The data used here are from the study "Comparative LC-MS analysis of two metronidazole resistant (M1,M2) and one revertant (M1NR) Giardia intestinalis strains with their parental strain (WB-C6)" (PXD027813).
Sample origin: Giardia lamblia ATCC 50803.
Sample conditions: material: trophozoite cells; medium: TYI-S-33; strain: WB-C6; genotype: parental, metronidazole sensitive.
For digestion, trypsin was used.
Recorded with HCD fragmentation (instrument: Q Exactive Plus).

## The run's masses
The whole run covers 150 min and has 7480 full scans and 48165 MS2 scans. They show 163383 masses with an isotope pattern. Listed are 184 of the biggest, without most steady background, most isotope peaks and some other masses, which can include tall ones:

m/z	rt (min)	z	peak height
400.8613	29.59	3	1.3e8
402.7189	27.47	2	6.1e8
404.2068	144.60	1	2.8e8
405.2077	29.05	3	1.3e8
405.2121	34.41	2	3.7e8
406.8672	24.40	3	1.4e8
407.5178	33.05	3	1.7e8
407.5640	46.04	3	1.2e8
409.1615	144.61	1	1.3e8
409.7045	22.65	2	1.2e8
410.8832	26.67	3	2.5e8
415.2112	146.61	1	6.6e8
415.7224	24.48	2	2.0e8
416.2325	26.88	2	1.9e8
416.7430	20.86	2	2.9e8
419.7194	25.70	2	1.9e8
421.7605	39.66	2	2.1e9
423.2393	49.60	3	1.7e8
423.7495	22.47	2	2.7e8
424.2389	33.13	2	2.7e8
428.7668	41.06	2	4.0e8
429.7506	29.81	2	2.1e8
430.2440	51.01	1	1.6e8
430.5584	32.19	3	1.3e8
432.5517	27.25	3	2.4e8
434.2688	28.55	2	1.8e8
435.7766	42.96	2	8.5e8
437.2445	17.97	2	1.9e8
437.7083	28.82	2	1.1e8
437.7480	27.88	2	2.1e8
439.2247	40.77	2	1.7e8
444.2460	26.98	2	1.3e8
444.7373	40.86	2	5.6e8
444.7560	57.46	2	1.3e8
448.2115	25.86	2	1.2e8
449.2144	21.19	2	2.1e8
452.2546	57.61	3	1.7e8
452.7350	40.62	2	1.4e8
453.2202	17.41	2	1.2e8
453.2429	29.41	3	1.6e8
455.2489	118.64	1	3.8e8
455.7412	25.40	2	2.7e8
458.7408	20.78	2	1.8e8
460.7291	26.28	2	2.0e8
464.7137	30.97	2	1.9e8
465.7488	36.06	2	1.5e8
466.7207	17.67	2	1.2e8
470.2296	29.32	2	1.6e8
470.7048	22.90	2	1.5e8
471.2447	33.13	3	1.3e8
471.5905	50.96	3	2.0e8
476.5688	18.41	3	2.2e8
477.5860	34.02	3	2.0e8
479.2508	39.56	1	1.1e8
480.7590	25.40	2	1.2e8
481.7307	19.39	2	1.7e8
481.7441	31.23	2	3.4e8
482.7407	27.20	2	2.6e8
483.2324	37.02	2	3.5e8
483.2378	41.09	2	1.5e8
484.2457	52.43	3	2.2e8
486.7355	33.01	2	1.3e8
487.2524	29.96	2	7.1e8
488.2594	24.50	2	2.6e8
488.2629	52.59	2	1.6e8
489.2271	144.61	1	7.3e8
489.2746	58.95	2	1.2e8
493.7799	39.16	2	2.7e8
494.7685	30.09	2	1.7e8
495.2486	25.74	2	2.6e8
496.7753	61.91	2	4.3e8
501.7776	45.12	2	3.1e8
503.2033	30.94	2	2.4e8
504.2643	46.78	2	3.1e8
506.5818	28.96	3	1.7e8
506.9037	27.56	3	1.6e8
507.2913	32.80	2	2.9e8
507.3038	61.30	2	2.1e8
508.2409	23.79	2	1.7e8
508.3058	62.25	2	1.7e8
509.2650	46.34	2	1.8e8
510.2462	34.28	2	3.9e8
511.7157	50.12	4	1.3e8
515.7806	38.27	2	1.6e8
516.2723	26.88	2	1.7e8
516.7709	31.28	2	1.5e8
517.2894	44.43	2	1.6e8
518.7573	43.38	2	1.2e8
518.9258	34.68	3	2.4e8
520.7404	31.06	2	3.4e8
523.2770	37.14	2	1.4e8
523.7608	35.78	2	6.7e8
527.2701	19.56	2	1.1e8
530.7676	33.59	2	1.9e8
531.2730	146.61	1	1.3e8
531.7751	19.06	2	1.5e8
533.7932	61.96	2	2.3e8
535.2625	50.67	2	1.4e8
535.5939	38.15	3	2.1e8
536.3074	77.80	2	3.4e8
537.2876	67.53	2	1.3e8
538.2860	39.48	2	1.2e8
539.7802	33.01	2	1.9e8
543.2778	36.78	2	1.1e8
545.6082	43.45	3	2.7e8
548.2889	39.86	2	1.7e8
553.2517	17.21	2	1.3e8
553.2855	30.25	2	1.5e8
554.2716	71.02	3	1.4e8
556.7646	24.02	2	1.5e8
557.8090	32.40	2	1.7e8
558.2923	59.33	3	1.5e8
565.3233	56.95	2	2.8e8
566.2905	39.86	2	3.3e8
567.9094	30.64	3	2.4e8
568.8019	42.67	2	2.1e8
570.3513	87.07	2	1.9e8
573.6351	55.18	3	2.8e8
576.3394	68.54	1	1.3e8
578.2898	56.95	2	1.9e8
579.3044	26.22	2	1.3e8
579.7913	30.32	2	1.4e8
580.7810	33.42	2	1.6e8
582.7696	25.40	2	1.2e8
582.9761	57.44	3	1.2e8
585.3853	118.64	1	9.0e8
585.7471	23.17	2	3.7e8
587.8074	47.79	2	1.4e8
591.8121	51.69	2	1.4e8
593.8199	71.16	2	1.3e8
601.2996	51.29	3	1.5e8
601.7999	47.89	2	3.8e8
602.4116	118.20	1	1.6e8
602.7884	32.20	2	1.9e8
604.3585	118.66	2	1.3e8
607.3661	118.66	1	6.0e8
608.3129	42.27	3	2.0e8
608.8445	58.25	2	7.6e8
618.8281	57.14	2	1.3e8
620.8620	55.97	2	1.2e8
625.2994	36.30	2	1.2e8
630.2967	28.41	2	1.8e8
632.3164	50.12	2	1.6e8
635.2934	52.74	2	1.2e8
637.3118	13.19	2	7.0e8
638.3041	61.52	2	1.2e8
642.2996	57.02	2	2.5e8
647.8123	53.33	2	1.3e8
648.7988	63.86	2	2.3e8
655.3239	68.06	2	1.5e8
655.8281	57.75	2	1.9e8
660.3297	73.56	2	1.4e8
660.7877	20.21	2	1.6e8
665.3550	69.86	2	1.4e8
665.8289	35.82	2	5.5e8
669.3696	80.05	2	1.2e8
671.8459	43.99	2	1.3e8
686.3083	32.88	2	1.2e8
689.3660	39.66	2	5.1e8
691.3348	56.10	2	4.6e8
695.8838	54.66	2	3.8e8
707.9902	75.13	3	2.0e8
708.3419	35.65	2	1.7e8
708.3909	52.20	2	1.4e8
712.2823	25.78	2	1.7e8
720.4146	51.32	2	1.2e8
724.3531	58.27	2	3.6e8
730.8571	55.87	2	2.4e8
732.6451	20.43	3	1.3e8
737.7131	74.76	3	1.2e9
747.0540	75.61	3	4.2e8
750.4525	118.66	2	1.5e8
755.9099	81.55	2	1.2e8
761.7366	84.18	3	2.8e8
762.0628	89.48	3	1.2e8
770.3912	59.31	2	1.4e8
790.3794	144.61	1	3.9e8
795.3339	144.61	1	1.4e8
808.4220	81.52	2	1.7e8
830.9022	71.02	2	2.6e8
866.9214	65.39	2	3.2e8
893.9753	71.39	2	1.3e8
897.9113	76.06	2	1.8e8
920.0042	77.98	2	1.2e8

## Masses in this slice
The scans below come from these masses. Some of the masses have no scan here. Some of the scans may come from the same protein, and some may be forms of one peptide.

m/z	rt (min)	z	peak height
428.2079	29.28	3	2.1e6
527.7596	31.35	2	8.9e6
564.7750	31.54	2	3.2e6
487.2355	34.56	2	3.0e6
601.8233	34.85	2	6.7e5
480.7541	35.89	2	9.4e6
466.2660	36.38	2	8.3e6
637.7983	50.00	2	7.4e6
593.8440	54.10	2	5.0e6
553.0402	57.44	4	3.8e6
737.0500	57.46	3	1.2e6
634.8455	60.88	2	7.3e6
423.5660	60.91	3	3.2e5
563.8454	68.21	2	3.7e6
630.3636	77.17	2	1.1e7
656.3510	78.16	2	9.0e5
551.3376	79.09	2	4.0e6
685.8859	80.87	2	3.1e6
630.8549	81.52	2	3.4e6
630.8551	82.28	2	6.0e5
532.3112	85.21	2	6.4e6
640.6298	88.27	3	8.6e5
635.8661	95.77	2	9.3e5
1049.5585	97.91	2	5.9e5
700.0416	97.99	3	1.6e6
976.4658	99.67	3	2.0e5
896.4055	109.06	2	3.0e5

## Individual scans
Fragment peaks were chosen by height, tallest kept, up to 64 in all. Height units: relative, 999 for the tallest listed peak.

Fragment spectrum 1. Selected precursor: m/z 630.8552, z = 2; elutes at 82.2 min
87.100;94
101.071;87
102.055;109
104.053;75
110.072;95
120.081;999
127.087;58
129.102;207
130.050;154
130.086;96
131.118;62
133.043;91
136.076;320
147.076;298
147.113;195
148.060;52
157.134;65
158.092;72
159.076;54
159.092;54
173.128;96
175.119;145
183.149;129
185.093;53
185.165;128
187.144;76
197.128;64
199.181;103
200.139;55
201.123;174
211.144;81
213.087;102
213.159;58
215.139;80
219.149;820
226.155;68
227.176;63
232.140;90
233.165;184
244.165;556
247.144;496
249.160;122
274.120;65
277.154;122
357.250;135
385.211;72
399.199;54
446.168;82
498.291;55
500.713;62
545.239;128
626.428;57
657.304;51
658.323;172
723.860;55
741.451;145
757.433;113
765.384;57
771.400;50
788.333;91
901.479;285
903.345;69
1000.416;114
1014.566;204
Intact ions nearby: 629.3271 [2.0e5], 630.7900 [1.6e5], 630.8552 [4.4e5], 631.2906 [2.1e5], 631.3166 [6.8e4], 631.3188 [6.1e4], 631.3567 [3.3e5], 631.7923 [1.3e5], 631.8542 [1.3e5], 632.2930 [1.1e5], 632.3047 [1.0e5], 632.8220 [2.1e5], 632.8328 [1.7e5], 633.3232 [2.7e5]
Explained peaks:
  147.113 y1
  244.165 y2
  357.250 y3
  626.428 y6
  741.451 y7
  901.479 y8
  1014.566 y9
  247.144 b2
  129.102 y1-H2O
  130.086 y1-NH3
  226.155 y2-H2O
  219.149 a2
  183.149 int(IP-CO)
  185.165 int(VI-CO)
  211.144 int(IP)
  213.159 int(VI)
  274.120 int(IC[Carbamidomethyl])
  385.211 int(N[Deamidated]GLV)
  446.168 int(IC[Carbamidomethyl]N[Deamidated]G)
  120.081 immonium F
  133.043 immonium C(cam)
Sequences that fit:
1) FVIC[Carbamidomethyl]N[Deamidated]GLVIPK (confident)
Source protein: Uncharacterized protein (GL50803_0011342, A8B8M0)

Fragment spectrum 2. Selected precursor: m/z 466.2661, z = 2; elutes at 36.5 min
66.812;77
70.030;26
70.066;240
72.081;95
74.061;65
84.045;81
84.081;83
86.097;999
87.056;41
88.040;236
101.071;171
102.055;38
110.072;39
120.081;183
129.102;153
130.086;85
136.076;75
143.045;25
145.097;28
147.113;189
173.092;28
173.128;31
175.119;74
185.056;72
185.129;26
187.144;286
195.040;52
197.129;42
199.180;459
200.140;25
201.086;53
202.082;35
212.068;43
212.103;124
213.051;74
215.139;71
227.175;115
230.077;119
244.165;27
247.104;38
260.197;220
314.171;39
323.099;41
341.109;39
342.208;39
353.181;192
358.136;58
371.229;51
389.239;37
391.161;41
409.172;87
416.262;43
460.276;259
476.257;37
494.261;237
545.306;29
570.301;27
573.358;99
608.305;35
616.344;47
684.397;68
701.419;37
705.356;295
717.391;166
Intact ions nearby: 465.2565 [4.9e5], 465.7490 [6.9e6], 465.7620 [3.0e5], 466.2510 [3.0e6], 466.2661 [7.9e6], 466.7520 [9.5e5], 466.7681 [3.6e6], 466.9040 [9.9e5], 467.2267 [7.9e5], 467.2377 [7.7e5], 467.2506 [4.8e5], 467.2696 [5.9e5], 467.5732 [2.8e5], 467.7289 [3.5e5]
Explained peaks:
  147.113 y1
  494.261 y4
  608.305 y5
  705.356 y6
  353.181 y6++
  227.175 b2
  129.102 y1-H2O
  130.086 y1-NH3
  199.180 a2
  212.103 int(PN)
  70.066 immonium P
  84.081 immonium K-NH3
  86.097 immonium L/I
  87.056 immonium N
  136.076 immonium Y
Sequences that fit:
1) ILPNPSYK (tentative)
Source protein: Acyl-CoA synthetase (GL50803_0016667, A8B4I3), if the peptide is right
Further peaks fit a co-eluting peptide: DNQIAELK [z=2] - b2 230.077, y2 260.197, b3 358.136, y3 389.239, y4 460.276, y5 573.358, y6 701.419

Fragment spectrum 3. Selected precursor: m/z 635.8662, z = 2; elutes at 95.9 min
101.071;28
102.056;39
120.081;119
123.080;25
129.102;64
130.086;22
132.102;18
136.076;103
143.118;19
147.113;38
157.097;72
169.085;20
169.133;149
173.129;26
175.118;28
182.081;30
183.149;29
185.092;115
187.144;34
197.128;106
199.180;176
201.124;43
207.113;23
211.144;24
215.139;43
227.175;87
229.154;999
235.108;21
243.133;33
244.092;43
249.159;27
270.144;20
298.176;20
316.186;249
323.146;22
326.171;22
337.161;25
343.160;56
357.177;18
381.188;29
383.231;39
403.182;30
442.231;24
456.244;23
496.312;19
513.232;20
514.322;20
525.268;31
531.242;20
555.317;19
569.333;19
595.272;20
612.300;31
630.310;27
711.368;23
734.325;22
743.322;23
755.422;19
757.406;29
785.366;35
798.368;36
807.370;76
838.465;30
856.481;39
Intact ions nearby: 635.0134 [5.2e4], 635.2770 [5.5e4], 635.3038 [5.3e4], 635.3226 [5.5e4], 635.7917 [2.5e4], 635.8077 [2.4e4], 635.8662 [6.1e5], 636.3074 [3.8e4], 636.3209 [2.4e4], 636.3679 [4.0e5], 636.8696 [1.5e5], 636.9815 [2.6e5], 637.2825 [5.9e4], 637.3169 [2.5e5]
Explained peaks:
  132.102 y1
  229.154 y2
  316.186 y3
  227.175 b2
  514.322 b5
  757.406 b7
  856.481 b8
  211.144 y2-H2O
  298.176 y3-H2O
  383.231 b4-H2O
  496.312 b5-H2O
  838.465 b8-H2O
  199.180 a2
  157.097 int(SP-CO)
  173.129 int(IS-CO)
  185.092 int(SP)
  201.124 int(IS)
  244.092 int(DQ)
  343.160 int(DQV)
  357.177 int(IDQ)
  403.182 int(SSID)
  442.231 int(DQVV)
  456.244 int(IDQV)
  101.071 immonium Q
Sequences that fit:
1) LISSIDQVVSPL (confident)
Source protein: Acyl-CoA synthetase (GL50803_0016667, A8B4I3)

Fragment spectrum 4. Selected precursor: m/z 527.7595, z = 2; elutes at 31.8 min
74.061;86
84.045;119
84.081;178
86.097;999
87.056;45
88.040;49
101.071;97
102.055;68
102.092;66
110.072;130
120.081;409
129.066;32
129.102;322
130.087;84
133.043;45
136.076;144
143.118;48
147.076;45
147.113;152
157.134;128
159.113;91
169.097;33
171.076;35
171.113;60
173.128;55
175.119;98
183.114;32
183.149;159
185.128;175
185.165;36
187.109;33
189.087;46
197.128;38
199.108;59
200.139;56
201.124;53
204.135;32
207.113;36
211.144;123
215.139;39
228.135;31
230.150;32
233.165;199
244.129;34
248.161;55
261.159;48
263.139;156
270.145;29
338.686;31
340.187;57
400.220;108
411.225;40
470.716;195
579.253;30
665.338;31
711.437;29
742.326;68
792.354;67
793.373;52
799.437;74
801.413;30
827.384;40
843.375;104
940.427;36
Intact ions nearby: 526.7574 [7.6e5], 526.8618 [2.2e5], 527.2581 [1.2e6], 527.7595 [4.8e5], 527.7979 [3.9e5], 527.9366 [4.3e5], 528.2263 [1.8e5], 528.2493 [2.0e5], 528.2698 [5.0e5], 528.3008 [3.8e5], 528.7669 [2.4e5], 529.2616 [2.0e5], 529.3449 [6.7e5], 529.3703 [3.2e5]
Explained peaks:
  147.113 y1
  248.161 y2
  742.326 y6
  843.375 y7
  940.427 y8
  470.716 y8++
  211.144 b2
  129.102 y1-H2O
  130.087 y1-NH3
  230.150 y2-H2O
  183.149 a2
  74.061 immonium T
  84.045 immonium E-H2O
  84.081 immonium K-NH3
  86.097 immonium L/I
  88.040 immonium D
  102.055 immonium E
  136.076 immonium Y
Sequences that fit:
1) LPTYDSETK as its M+1 isotope (confident)
Source protein: Acyl-CoA synthetase (GL50803_0016667, A8B4I3)

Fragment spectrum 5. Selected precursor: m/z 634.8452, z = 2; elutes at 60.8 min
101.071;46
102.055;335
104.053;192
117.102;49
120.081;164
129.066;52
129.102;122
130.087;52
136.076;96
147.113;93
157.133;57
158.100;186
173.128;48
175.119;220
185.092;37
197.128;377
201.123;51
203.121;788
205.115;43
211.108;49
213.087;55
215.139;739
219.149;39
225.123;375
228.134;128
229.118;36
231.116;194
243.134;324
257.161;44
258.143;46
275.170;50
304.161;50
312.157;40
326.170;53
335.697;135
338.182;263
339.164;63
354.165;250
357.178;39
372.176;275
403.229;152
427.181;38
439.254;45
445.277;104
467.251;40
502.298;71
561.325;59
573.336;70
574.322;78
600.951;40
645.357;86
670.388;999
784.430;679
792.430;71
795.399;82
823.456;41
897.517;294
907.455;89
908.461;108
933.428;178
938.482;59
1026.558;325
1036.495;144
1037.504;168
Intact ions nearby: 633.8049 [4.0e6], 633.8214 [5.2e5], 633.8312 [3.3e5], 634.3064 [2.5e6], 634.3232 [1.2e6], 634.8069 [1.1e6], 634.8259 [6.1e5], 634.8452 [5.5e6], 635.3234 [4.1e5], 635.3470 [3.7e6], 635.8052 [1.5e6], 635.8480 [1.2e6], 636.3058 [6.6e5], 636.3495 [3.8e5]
Explained peaks:
  175.119 y1
  304.161 y2
  403.229 y3
  502.298 y4
  573.336 y5
  670.388 y6
  335.697 y6++
  784.430 y7
  897.517 y8
  1026.558 y9
  243.134 b2
  372.176 b3
  225.123 b2-H2O
  354.165 b3-H2O
  467.251 b4-H2O
  102.055 a1
  215.139 a2
  201.123 int(VE-CO)
  211.108 int(VE-H2O)
  228.134 int(IN)
  229.118 int(VE)
  339.164 int(EIN-H2O)
  357.178 int(EIN)
Sequences that fit:
1) EIEINPAVVER (confident)
Source protein: Acyl-CoA synthetase (GL50803_0016667, A8B4I3)
Further peaks fit a co-eluting peptide: MVEDFAEGLQK [z=2] - y1 147.113, b2 231.116, y2 275.170, y4 445.277, y5 574.322, y6 645.357, y8 907.455, y9 1036.495

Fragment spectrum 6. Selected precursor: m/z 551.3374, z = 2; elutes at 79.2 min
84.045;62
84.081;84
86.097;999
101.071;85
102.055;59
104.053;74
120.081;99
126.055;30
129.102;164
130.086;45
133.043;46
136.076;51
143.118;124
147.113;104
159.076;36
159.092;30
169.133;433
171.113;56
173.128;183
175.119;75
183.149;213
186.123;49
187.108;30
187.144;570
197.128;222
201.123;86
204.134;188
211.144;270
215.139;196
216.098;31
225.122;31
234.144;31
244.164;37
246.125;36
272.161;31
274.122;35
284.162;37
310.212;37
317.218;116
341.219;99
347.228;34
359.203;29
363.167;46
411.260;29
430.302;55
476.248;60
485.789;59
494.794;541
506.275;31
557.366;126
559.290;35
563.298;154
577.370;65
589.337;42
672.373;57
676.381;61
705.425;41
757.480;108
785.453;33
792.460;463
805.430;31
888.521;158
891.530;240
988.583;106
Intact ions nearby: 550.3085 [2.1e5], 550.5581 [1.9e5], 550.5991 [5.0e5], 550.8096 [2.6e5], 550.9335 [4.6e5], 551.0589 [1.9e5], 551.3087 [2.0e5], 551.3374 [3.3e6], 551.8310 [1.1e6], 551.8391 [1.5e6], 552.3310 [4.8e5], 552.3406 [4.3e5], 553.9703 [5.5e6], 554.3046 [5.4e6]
Explained peaks:
  147.113 y1
  204.134 y2
  317.218 y3
  430.302 y4
  577.370 y5
  705.425 y6
  792.460 y7
  891.530 y8
  988.583 y9
  494.794 y9++
  211.144 b2
  310.212 b3
  672.373 b6
  785.453 b7
  129.102 y1-H2O
  130.086 y1-NH3
  186.123 y2-H2O
  187.108 y2-NH3
  485.789 y9-H2O++
  183.149 a2
  143.118 int(LG-CO)
  169.133 int(PV-CO)
  171.113 int(LG)
  197.128 int(PV)
  216.098 int(SQ)
  284.162 int(PVS)
  363.167 int(SQF)
  476.248 int(SQFL)
  559.290 int(PVSQF)
  84.045 immonium Q-NH3
  84.081 immonium K-NH3
  86.097 immonium L/I
  101.071 immonium Q
  120.081 immonium F
Sequences that fit:
1) LPVSQFLLGK (confident)
Source protein: Acyl-CoA synthetase (GL50803_0016667, A8B4I3)
Further peaks fit a co-eluting peptide: TLMSLPIISK [z=2] - b2 215.139, y2 234.144, y3 347.228, y5 557.366, y7 757.480, y8 888.521

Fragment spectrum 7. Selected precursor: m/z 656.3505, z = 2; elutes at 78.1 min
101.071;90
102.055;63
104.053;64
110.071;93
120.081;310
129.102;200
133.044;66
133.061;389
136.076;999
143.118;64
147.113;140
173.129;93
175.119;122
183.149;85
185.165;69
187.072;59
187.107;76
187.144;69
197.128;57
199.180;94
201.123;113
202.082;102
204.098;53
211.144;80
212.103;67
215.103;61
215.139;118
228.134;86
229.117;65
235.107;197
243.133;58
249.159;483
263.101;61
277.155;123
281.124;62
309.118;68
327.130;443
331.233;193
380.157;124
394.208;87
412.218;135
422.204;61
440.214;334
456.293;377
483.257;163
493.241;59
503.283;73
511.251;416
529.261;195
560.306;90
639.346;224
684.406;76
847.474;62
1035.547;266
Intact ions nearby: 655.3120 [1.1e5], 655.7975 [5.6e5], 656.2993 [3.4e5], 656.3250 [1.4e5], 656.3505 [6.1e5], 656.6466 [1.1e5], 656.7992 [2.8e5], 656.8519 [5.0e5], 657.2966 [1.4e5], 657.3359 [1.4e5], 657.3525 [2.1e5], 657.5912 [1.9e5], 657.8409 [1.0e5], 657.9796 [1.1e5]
Explained peaks:
  175.119 y1
  456.293 y4
  684.406 y6
  847.474 y7
  1035.547 y9
  277.155 b2
  249.159 a2
  136.076 immonium Y
Sequences that fit:
1) YISTYLDPLAR (leaning)
Source protein: DNA topoisomerase 2 (GL50803_0016975, E2RU90), if the peptide is right

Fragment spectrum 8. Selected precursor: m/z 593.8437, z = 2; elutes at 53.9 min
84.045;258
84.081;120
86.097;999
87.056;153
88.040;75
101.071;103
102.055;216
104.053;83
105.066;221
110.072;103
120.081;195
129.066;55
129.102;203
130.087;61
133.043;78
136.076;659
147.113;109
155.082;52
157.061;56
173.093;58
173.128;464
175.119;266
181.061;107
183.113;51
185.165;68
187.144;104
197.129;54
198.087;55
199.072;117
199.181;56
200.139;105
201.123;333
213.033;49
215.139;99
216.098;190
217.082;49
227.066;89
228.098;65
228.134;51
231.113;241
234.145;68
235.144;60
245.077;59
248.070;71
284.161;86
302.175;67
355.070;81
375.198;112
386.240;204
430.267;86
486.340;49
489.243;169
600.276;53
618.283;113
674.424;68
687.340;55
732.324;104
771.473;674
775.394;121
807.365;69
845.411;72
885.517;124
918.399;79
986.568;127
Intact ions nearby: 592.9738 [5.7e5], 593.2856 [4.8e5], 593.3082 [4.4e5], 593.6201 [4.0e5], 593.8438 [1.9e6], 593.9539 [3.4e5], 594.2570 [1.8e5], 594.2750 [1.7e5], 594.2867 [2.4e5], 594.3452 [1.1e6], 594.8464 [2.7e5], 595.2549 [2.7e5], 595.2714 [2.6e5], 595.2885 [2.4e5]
Explained peaks:
  175.119 y1
  486.340 y4
  674.424 y6
  771.473 y7
  386.240 y7++
  885.517 y8
  986.568 y9
  201.123 b2
  183.113 b2-H2O
  284.161 b3-H2O
  173.128 a2
  86.097 immonium L/I
  87.056 immonium N
Sequences that fit:
1) SLTNPSTVVLR (confident)
Source protein: Acyl-CoA synthetase (GL50803_0016667, A8B4I3)

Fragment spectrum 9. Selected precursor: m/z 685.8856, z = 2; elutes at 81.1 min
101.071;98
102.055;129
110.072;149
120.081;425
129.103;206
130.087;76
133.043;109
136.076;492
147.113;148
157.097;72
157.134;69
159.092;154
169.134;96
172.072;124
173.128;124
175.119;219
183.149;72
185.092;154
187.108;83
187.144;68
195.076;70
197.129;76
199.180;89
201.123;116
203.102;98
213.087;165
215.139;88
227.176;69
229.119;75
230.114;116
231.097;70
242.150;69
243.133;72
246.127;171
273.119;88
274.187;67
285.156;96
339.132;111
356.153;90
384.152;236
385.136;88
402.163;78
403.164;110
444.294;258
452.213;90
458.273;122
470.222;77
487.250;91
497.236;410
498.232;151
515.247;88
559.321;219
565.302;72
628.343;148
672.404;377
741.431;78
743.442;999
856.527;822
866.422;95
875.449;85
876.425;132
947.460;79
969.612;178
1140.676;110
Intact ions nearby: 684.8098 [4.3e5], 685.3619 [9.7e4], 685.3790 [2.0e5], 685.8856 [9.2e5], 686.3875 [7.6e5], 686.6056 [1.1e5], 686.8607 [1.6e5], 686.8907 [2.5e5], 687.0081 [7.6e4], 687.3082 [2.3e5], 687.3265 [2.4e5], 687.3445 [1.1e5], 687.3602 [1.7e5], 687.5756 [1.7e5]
Explained peaks:
  175.119 y1
  274.187 y2
  444.294 y4
  559.321 y5
  672.404 y6
  743.442 y7
  856.527 y8
  969.612 y9
  1140.676 y11
  231.097 b2
  402.163 b4
  515.247 b5
  213.087 b2-H2O
  384.152 b4-H2O
  385.136 b4-NH3
  497.236 b5-H2O
  102.055 a1
  203.102 a2
  487.250 a5
  172.072 int(GN)
  199.180 int(LL-CO)
  201.123 int(LD-CO)
  227.176 int(LL)
  229.119 int(LD)
  273.119 int(TGN)
  285.156 int(GNL)
Sequences that fit:
1) ETGNLLALDAVVR (confident)
Source protein: Acyl-CoA synthetase (GL50803_0016667, A8B4I3)

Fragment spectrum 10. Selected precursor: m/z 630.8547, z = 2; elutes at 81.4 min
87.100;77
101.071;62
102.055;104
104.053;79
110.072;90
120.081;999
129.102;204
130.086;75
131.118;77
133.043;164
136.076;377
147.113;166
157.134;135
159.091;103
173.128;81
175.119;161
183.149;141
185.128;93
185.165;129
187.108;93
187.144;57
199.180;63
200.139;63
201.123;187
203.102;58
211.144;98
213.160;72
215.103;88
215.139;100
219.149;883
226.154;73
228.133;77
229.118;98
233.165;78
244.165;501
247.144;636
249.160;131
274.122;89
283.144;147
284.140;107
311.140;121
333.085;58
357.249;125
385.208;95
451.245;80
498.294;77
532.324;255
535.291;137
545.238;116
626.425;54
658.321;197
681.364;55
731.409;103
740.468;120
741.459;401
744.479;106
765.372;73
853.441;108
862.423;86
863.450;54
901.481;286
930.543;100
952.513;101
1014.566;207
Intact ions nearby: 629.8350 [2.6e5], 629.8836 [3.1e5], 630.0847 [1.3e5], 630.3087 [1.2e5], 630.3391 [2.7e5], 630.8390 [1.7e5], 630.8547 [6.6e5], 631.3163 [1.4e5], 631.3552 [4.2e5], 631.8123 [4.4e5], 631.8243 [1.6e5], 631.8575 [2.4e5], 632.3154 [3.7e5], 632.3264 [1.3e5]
Same precursor as scan 1. Shared peaks include that scan's b2, y1, y2, y3, y6, y8 and y9.
Explained peaks:
  147.113 y1
  244.165 y2
  357.249 y3
  626.425 y6
  901.481 y8
  451.245 y8++
  1014.566 y9
  247.144 b2
  129.102 y1-H2O
  130.086 y1-NH3
  226.154 y2-H2O
  219.149 a2
  183.149 int(IP-CO)
  185.165 int(VI-CO)
  211.144 int(IP)
  213.160 int(VI)
  274.122 int(IC[Carbamidomethyl])
  333.085 int(C[Carbamidomethyl]N[Deamidated]G)
  385.208 int(N[Deamidated]GLV)
  120.081 immonium F
  133.043 immonium C(cam)
Sequences that fit:
1) FVIC[Carbamidomethyl]N[Deamidated]GLVIPK (confident)
Source protein: Uncharacterized protein (GL50803_0011342, A8B8M0)

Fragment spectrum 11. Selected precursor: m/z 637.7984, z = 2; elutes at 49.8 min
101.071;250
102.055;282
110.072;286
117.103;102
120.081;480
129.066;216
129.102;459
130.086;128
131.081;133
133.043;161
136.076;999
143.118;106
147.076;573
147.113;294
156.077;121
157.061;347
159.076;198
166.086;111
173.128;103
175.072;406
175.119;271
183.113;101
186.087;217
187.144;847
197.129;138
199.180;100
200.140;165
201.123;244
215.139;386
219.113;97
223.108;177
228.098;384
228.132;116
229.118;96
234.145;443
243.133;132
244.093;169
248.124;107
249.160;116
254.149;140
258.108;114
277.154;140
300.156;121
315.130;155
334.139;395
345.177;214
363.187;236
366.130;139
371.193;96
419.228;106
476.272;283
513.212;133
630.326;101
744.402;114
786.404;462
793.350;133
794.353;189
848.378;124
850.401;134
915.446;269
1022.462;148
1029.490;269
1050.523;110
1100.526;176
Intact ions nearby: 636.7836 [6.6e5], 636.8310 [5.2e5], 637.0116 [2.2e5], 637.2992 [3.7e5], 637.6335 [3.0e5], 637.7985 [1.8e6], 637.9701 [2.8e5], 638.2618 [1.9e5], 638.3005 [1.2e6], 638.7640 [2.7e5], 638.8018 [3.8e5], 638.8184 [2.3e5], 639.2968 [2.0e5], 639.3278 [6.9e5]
Explained peaks:
  147.113 y1
  234.145 y2
  363.187 y3
  476.272 y4
  786.404 y6
  915.446 y7
  1029.490 y8
  1100.526 y9
  175.072 b2
  129.102 y1-H2O
  130.086 y1-NH3
  345.177 y3-H2O
  157.061 b2-H2O
  228.098 b3-H2O
  147.076 a2
  131.081 int(SA-CO)
  159.076 int(SA)
  186.087 int(AN)
  215.139 int(LE-CO)
  243.133 int(LE)
  244.093 int(NE)
  249.160 int(YL-CO)
  277.154 int(YL)
  315.130 int(ANE)
  102.055 immonium E
  120.081 immonium F
  136.076 immonium Y
Sequences that fit:
1) SSANEFYLESK (confident)
Source protein: Acyl-CoA synthetase (GL50803_0016667, A8B4I3)

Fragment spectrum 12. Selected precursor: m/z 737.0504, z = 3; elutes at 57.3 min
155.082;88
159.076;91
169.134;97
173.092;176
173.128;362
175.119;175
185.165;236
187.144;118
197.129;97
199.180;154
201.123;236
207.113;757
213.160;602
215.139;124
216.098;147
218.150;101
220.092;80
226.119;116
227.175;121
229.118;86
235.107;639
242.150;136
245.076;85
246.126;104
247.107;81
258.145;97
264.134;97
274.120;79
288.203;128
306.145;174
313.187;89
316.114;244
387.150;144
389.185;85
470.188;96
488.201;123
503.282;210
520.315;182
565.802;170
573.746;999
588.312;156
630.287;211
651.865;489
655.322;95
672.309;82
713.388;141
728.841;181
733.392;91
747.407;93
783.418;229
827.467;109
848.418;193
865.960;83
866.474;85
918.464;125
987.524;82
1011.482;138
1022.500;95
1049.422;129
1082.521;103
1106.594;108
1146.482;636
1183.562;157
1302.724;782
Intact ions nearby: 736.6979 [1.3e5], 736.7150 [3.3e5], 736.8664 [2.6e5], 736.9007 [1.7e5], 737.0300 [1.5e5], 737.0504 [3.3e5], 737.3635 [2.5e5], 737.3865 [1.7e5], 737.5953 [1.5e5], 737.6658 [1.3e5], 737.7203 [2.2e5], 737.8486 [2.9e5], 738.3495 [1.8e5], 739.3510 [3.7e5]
Explained peaks:
  520.315 y4
  1106.594 y9
  1302.724 y11
  651.865 y11++
  865.960 y15++
  987.524 y18++
  235.107 b2
  306.145 b3
  503.282 y4-NH3
  389.185 b4-H2O
  207.113 a2
  316.114 int(AED)
  387.150 int(AEDA)
  655.322 int(PVYSAH)
Sequences that fit:
1) AYATAEDAIPVYSAHKPLYK as its M+1 isotope (leaning)
Source protein: Acyl-CoA synthetase (GL50803_0016667, A8B4I3), if the peptide is right

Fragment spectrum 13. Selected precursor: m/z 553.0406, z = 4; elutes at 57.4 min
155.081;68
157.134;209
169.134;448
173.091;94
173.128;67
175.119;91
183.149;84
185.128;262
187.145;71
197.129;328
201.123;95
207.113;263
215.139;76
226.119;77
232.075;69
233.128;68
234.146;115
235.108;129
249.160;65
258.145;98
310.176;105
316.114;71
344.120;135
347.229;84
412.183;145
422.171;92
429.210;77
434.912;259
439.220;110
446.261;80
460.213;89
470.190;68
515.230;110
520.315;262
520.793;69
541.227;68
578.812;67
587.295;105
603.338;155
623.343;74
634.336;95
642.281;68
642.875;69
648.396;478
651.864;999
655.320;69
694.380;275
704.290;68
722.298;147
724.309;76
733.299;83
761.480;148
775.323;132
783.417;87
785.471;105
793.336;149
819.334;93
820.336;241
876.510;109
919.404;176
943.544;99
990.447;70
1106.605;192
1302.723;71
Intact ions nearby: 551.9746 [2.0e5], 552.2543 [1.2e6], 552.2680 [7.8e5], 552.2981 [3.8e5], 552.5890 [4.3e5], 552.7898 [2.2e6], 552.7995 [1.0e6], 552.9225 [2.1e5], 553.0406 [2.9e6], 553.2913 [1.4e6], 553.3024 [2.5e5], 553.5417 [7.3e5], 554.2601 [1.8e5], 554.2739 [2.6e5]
Explained peaks:
  310.176 y2
  520.315 y4
  785.471 y6
  943.544 y8
  1106.605 y9
  603.338 y10++
  1302.723 y11
  651.864 y11++
  434.912 y11+++
  235.108 b2
  722.298 b7
  793.336 b8
  704.290 b7-H2O
  775.323 b8-H2O
  207.113 a2
  155.081 int(AT-H2O)
  157.134 int(AI-CO)
  169.134 int(PV-CO)
  173.091 int(AT)
  185.128 int(AI)
  197.129 int(PV)
  316.114 int(AED)
  655.320 int(PVYSAH)
Sequences that fit:
1) AYATAEDAIPVYSAHKPLYK as its M+1 isotope (confident)
Source protein: Acyl-CoA synthetase (GL50803_0016667, A8B4I3)

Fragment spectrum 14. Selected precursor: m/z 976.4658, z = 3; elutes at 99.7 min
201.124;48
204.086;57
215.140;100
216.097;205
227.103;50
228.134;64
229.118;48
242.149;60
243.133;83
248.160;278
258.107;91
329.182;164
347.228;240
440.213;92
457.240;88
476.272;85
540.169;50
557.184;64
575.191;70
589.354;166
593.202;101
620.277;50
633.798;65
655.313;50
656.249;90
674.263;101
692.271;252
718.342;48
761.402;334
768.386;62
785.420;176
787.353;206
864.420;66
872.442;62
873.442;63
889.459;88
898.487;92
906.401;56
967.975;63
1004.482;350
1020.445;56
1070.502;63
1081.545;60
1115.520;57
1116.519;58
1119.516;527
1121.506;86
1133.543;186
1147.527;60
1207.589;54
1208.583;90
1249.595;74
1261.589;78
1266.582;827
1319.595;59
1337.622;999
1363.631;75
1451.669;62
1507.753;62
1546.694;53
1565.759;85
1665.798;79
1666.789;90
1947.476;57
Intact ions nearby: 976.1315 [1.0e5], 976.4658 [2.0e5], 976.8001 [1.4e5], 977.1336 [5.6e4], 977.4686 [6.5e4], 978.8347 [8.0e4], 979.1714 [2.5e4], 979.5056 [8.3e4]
Explained peaks:
  248.160 y2
  347.228 y3
  476.272 y4
  589.354 y5
  761.402 y7
  889.459 y8
  1004.482 y9
  1119.516 y10
  1266.582 y11
  633.798 y11++
  1337.622 y12
  1665.798 y15
  593.202 b6
  692.271 b7
  906.401 b9
  1020.445 b10
  1261.589 b12
  872.442 y8-NH3
  258.107 b3-H2O
  575.191 b6-H2O
  674.263 b7-H2O
  787.353 b8-H2O
  1115.520 b11-H2O
  201.124 int(VT)
  215.140 int(LT)
  216.097 int(TN)
  228.134 int(NL)
  229.118 int(DL)
  242.149 int(LQ)
  243.133 int(LE)
  329.182 int(LTN)
  457.240 int(TNLQ)
  873.442 y8-NH3 isotope
  1116.519 b11-H2O isotope
  1666.789 y15 isotope
Sequences that fit:
1) SSTSDDVLTNLQTNIAFDDQGDLEVTK as its M+1 isotope (confident)
Source protein: Acyl-CoA synthetase (GL50803_0016667, A8B4I3)

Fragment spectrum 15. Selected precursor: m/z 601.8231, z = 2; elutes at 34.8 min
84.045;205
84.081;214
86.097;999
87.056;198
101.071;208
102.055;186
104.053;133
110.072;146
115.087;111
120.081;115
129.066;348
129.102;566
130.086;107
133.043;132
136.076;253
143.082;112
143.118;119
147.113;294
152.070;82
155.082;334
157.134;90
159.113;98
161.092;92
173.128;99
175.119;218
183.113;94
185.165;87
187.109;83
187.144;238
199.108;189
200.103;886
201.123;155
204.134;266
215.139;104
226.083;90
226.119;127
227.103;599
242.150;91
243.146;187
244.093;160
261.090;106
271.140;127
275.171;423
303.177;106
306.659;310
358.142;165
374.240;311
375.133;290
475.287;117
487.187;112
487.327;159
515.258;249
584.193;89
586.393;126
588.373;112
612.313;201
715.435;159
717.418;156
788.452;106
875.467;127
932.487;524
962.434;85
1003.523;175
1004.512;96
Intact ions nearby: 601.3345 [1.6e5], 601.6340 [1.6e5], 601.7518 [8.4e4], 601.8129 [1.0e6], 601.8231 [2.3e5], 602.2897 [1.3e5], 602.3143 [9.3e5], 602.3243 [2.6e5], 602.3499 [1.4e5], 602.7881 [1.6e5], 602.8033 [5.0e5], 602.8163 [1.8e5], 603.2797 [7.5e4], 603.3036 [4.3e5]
Explained peaks:
  147.113 y1
  374.240 y3
  475.287 y4
  588.373 y5
  717.418 y6
  788.452 y7
  187.109 b2
  129.102 y1-H2O
  130.086 y1-NH3
  159.113 a2
  84.045 immonium E-H2O
  84.081 immonium K-NH3
  86.097 immonium L/I
  87.056 immonium N
  102.055 immonium E
Sequences that fit:
1) VSNNAEITNLK (confident)
Source protein: DNA topoisomerase 2 (GL50803_0016975, E2RU90)

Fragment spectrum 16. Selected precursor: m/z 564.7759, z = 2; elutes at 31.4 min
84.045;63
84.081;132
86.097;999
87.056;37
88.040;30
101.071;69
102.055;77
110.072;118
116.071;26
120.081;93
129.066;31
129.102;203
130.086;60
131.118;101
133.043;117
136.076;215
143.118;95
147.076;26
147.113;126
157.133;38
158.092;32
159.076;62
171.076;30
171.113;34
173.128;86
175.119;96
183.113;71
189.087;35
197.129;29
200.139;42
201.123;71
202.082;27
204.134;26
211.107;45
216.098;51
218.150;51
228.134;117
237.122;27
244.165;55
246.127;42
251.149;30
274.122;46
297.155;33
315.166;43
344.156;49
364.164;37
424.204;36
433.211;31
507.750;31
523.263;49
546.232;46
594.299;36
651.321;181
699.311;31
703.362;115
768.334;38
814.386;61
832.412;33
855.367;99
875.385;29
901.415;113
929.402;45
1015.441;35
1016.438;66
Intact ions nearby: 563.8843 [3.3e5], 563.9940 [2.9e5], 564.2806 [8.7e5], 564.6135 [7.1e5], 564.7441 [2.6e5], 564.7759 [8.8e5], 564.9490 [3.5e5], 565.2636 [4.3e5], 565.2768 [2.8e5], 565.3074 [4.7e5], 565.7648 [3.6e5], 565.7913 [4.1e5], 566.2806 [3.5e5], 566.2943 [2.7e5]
Explained peaks:
  175.119 y1
  523.263 y4
  594.299 y5
  651.321 y6
  814.386 y7
  901.415 y8
  228.134 b2
  315.166 b3
  158.092 y1-NH3
  211.107 b2-NH3
  297.155 b3-H2O
  200.139 a2
  101.071 int(GA-CO)
  129.066 int(GA)
  202.082 int(NS)
  86.097 immonium L/I
  87.056 immonium N
  136.076 immonium Y
Sequences that fit:
1) LNSYGAAYNR (confident)
Source protein: Acyl-CoA synthetase (GL50803_0016667, A8B4I3)

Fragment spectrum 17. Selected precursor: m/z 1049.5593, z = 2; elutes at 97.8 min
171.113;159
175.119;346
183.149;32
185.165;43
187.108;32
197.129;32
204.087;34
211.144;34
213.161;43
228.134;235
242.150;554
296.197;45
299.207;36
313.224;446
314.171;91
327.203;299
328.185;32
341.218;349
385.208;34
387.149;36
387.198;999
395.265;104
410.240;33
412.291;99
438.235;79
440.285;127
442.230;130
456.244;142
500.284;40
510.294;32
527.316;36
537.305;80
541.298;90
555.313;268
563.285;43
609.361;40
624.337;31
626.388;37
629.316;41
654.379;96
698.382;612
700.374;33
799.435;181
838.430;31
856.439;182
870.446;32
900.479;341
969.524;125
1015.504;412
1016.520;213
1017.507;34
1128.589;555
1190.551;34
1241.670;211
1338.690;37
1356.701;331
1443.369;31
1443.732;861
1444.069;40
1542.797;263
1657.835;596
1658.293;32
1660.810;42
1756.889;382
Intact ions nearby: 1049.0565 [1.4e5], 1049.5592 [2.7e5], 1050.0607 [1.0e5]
Explained peaks:
  175.119 y1
  387.198 y3
  500.284 y4
  698.382 y6
  799.435 y7
  900.479 y8
  1015.504 y9
  1128.589 y10
  1241.670 y11
  1356.701 y12
  1443.732 y13
  1542.797 y14
  1657.835 y15
  1756.889 y16
  171.113 b2
  242.150 b3
  341.218 b4
  440.285 b5
  555.313 b6
  654.379 b7
  856.439 b9
  969.524 b10
  1338.690 y12-H2O
  870.446 y16-NH3++
  537.305 b6-H2O
  838.430 b9-H2O
  313.224 a4
  412.291 a5
  527.316 a6
  626.388 a7
  183.149 int(IP-CO)
  187.108 int(VS)
  211.144 int(IP)
  228.134 int(GAV)
  314.171 int(VVD)
  327.203 int(GAVV)
  385.208 int(AVVD)
Sequences that fit:
1) IGAVVDVSDIIDTTPTIPDR as its M+1 isotope (confident)
Source protein: Acyl-CoA synthetase (GL50803_0016667, A8B4I3)

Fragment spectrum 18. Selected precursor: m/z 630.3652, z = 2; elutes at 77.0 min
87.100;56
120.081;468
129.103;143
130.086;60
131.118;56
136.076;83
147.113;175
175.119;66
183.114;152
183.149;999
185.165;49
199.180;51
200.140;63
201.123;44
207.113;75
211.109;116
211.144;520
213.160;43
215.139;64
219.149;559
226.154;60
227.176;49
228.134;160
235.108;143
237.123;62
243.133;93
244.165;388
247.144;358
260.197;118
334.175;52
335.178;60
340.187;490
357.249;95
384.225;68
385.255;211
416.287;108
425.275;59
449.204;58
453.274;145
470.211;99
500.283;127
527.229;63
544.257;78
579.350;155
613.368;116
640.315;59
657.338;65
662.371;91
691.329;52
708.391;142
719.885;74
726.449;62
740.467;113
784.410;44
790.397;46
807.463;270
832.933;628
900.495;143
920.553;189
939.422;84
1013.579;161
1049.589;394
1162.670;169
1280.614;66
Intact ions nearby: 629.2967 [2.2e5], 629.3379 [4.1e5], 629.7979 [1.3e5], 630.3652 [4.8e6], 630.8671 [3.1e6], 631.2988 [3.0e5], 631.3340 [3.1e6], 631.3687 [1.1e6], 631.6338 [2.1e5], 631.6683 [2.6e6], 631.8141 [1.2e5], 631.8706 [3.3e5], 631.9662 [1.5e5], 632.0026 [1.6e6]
Relative to scan 10, the neutral mass is about 0.98 Da lighter. The peaks in common include that scan's b2, y1, y2 and y3. Moved by the same mass: that scan's y8 to 900.495, y9 to 1013.579.
Explained peaks:
  147.113 y1
  244.165 y2
  357.249 y3
  740.467 y7
  900.495 y8
  1013.579 y9
  247.144 b2
  691.329 b6
  129.103 y1-H2O
  130.086 y1-NH3
  226.154 y2-H2O
  219.149 a2
  384.225 int(NGLV)
  120.081 immonium F
Sequences that fit:
1) FVIC[Carbamidomethyl]NGLVIPK (fairly confident)
Source protein: Uncharacterized protein (GL50803_0011342, A8B8M0)
Further peaks fit a co-eluting peptide: PLEIVEYGVIK [z=2] - b2 211.144, y2 260.197, b3 340.187, y4 416.287, b4 453.274, y5 579.350, y6 708.391, y7 807.463, y9 1049.589, y10 1162.670

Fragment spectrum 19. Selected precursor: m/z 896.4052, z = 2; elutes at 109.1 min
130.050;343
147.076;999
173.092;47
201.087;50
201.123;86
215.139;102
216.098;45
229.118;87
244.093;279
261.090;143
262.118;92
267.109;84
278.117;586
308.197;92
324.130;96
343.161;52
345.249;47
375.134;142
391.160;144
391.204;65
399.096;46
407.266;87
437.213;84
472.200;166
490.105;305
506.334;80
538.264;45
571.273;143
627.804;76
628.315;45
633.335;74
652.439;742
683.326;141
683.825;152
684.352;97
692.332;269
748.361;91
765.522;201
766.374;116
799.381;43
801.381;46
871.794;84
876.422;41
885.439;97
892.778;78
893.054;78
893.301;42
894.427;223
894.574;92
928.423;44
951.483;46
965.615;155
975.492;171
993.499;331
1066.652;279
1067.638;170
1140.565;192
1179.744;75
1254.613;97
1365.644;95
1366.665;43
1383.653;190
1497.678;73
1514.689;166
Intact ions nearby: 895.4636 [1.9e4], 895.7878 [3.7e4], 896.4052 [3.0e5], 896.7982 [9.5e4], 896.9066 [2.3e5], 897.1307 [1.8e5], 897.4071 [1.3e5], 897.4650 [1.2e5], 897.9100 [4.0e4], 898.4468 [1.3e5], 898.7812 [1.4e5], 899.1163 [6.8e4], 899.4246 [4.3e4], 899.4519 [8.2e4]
Explained peaks:
  147.076 y1
  278.117 y2
  267.109 b2
  324.130 b3
  437.213 b4
  538.264 b5
  766.374 b7
  894.427 b8
  993.499 b9
  1140.565 b10
  1254.613 b11
  627.804 b11++
  1383.653 b12
  692.332 b12++
  1514.689 b13
  130.050 y1-NH3
  261.090 y2-NH3
  633.335 b6-H2O
  748.361 b7-H2O
  876.422 b8-H2O
  975.492 b9-H2O
  1365.644 b12-H2O
  683.326 b12-H2O++
  683.825 b12-NH3++
  1497.678 b13-NH3
  201.123 int(LD-CO)
  215.139 int(IT)
  216.098 int(DQ-CO)
  229.118 int(LD)
  244.093 int(DQ)
  262.118 int(FN)
  343.161 int(DQV)
  375.134 int(NEM)
  391.160 int(FNE)
Sequences that fit:
1) EHGITLDQVFNEMMQ (confident)
Source protein: Uncharacterized protein (GL50803_0011342, A8B8M0)

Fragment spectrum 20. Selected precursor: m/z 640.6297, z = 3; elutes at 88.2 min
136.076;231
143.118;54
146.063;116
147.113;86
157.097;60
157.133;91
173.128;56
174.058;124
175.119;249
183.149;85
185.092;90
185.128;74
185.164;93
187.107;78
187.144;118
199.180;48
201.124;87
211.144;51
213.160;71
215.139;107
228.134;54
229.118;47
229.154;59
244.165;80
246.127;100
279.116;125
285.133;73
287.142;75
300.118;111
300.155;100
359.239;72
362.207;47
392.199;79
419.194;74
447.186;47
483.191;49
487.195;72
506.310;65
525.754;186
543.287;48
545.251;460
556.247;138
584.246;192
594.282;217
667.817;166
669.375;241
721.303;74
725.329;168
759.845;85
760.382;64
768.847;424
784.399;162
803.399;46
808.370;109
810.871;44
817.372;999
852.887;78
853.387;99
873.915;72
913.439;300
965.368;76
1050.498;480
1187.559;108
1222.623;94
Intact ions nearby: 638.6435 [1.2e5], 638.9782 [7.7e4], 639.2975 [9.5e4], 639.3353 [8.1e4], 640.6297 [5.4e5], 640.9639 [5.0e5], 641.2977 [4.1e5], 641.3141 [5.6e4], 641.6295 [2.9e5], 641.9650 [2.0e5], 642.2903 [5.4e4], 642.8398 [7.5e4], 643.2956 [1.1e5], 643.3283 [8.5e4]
Explained peaks:
  175.119 y1
  359.239 y3
  506.310 y4
  669.375 y5
  784.399 y6
  913.439 y7
  1050.498 y8
  525.754 y8++
  1187.559 y9
  594.282 y9++
  667.817 y10++
  725.329 y11++
  768.847 y12++
  817.372 y13++
  545.251 y13+++
  873.915 y14++
  174.058 b1
  287.142 b2
  759.845 y12-H2O++
  808.370 y13-H2O++
  146.063 a1
  157.097 int(PS-CO)
  157.133 int(AL-CO)
  183.149 int(LP-CO)
  185.092 int(PS)
  185.128 int(AL)
  211.144 int(LP)
  285.133 int(FH)
  300.118 int(PSD)
  447.186 int(PSDF)
  487.195 int(SDFH)
  584.246 int(PSDFH)
  721.303 int(PSDFHH)
  136.076 immonium Y
Sequences that fit:
1) [Acetyl]-MLPSDFHHEDYFALR (confident)
Source protein: Acyl-CoA synthetase (GL50803_0016667, A8B4I3)

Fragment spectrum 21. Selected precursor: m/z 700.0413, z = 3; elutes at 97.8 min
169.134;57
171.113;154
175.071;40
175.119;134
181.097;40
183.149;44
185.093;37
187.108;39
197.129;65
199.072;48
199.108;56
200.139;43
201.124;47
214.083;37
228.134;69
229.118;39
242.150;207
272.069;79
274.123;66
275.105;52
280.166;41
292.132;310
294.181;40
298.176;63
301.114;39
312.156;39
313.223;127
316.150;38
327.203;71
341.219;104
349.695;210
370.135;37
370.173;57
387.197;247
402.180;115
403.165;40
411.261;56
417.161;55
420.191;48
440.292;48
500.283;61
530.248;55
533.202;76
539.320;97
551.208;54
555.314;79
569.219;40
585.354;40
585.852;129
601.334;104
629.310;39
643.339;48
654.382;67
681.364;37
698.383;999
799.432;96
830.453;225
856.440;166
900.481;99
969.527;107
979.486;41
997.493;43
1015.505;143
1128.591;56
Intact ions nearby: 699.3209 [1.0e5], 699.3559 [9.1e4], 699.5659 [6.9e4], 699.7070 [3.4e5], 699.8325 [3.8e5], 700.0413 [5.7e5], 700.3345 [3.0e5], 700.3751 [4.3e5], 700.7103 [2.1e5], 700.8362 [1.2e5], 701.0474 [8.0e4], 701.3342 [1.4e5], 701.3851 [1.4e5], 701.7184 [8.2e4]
Explained peaks:
  175.119 y1
  387.197 y3
  500.283 y4
  601.334 y5
  698.383 y6
  349.695 y6++
  799.432 y7
  900.481 y8
  1015.505 y9
  1128.591 y10
  171.113 b2
  242.150 b3
  341.219 b4
  440.292 b5
  555.314 b6
  654.382 b7
  856.440 b9
  969.527 b10
  370.173 y3-NH3
  681.364 y6-NH3
  997.493 y9-H2O
  313.223 a4
  181.097 int(TP-H2O)
  187.108 int(VS)
  199.108 int(TP)
  201.124 int(DI-CO)
  228.134 int(GAV)
  229.118 int(DI)
  316.150 int(SDI)
  327.203 int(GAVV)
  417.161 int(DVSD)
Sequences that fit:
1) IGAVVDVSDIIDTTPTIPDR as its M+1 isotope (confident)
Source protein: Acyl-CoA synthetase (GL50803_0016667, A8B4I3)

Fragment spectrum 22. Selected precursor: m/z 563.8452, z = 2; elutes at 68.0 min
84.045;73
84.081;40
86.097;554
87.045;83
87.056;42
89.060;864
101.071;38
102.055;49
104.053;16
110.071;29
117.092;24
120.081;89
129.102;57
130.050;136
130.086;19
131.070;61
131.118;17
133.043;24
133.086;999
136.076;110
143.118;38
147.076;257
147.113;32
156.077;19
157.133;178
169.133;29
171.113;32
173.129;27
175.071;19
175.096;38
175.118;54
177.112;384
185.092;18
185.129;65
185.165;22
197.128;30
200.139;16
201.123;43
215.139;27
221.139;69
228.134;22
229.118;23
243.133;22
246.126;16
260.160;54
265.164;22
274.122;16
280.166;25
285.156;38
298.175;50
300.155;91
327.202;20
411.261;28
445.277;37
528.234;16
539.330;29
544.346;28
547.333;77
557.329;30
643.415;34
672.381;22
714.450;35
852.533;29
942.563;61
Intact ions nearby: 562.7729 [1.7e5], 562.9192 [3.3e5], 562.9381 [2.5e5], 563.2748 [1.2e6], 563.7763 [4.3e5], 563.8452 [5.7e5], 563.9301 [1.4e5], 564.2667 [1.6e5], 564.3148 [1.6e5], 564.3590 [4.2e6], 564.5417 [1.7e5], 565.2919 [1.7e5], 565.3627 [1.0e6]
Explained peaks:
  147.113 y1
  445.277 y5
  544.346 y6
  643.415 y7
  714.450 y8
  942.563 y10
  185.129 b2
  300.155 b3
  129.102 y1-H2O
  130.086 y1-NH3
  200.139 y2-H2O
  201.123 y2-NH3
  157.133 a2
  228.134 int(GVA)
  327.202 int(AVVG)
  84.081 immonium K-NH3
  86.097 immonium L/I
Sequences that fit:
1) AIDLAVVGVAAK (confident)
Source protein: Acyl-CoA synthetase (GL50803_0016667, A8B4I3)

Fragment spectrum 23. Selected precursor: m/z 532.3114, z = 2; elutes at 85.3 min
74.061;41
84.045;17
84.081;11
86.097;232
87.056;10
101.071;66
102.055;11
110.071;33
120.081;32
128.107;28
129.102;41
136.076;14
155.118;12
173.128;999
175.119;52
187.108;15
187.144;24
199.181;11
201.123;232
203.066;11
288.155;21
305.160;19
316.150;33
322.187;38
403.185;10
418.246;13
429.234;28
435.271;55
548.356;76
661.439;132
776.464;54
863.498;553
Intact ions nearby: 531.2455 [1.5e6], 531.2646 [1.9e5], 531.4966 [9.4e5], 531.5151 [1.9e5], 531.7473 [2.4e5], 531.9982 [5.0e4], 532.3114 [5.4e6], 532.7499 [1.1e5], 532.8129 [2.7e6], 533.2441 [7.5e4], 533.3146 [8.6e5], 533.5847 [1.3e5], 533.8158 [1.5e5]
Explained peaks:
  175.119 y1
  322.187 y2
  435.271 y3
  548.356 y4
  661.439 y5
  776.464 y6
  863.498 y7
  201.123 b2
  288.155 b3
  403.185 b4
  305.160 y2-NH3
  418.246 y3-NH3
  74.061 a1
  173.128 a2
  187.108 int(VS)
  203.066 int(SD)
  316.150 int(SDL)
  429.234 int(SDLL)
  86.097 immonium L/I
  120.081 immonium F
Sequences that fit:
1) TVSDLLLFR (confident)
Source protein: Acyl-CoA synthetase (GL50803_0016667, A8B4I3)

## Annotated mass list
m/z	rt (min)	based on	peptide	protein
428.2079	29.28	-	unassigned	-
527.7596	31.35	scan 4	LPTYDSETK as its M+1 isotope	Acyl-CoA synthetase (A8B4I3)
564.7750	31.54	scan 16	LNSYGAAYNR	Acyl-CoA synthetase (A8B4I3)
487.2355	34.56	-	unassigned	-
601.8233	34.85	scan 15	VSNNAEITNLK	DNA topoisomerase 2 (E2RU90)
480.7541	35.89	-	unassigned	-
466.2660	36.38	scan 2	ILPNPSYK (uncertain)	Acyl-CoA synthetase (A8B4I3), if the peptide is right
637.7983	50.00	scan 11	SSANEFYLESK	Acyl-CoA synthetase (A8B4I3)
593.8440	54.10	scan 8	SLTNPSTVVLR	Acyl-CoA synthetase (A8B4I3)
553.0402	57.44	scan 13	AYATAEDAIPVYSAHKPLYK as its M+1 isotope	Acyl-CoA synthetase (A8B4I3)
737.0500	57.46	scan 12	AYATAEDAIPVYSAHKPLYK as its M+1 isotope (uncertain)	Acyl-CoA synthetase (A8B4I3), if the peptide is right
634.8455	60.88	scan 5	EIEINPAVVER	Acyl-CoA synthetase (A8B4I3)
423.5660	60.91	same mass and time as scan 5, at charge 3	EIEINPAVVER	Acyl-CoA synthetase (A8B4I3)
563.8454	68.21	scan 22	AIDLAVVGVAAK	Acyl-CoA synthetase (A8B4I3)
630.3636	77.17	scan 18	FVIC[Carbamidomethyl]NGLVIPK	Uncharacterized protein (A8B8M0)
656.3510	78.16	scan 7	YISTYLDPLAR (uncertain)	DNA topoisomerase 2 (E2RU90), if the peptide is right
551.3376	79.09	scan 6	LPVSQFLLGK	Acyl-CoA synthetase (A8B4I3)
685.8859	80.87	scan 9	ETGNLLALDAVVR	Acyl-CoA synthetase (A8B4I3)
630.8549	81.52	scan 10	FVIC[Carbamidomethyl]N[Deamidated]GLVIPK	Uncharacterized protein (A8B8M0)
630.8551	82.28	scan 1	FVIC[Carbamidomethyl]N[Deamidated]GLVIPK	Uncharacterized protein (A8B8M0)
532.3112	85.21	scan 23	TVSDLLLFR	Acyl-CoA synthetase (A8B4I3)
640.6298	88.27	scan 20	[Acetyl]-MLPSDFHHEDYFALR	Acyl-CoA synthetase (A8B4I3)
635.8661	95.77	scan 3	LISSIDQVVSPL	Acyl-CoA synthetase (A8B4I3)
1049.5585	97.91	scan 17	IGAVVDVSDIIDTTPTIPDR as its M+1 isotope	Acyl-CoA synthetase (A8B4I3)
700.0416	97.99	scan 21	IGAVVDVSDIIDTTPTIPDR as its M+1 isotope	Acyl-CoA synthetase (A8B4I3)
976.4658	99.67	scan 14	SSTSDDVLTNLQTNIAFDDQGDLEVTK as its M+1 isotope	Acyl-CoA synthetase (A8B4I3)
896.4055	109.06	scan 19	EHGITLDQVFNEMMQ	Uncharacterized protein (A8B8M0)

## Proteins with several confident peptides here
- Scans 1, 10, 18 and 19: 2 peptides of Uncharacterized protein (GL50803_0011342, A8B8M0). These scans cover residues 84-94 and 111-125 of its 125 residues.
- Scans 3, 4, 5, 6, 8, 9, 11, 13, 14, 16, 17, 20, 21, 22 and 23: 14 peptides of Acyl-CoA synthetase (GL50803_0016667, A8B4I3). These scans cover residues 1-15, 201-210, 217-228, 251-274, 283-302, 321-331, 359-367, 371-382, 424-433, 460-497, 747-755 and 767-786 of its 905 residues. Scans 2 and 12 may belong here too.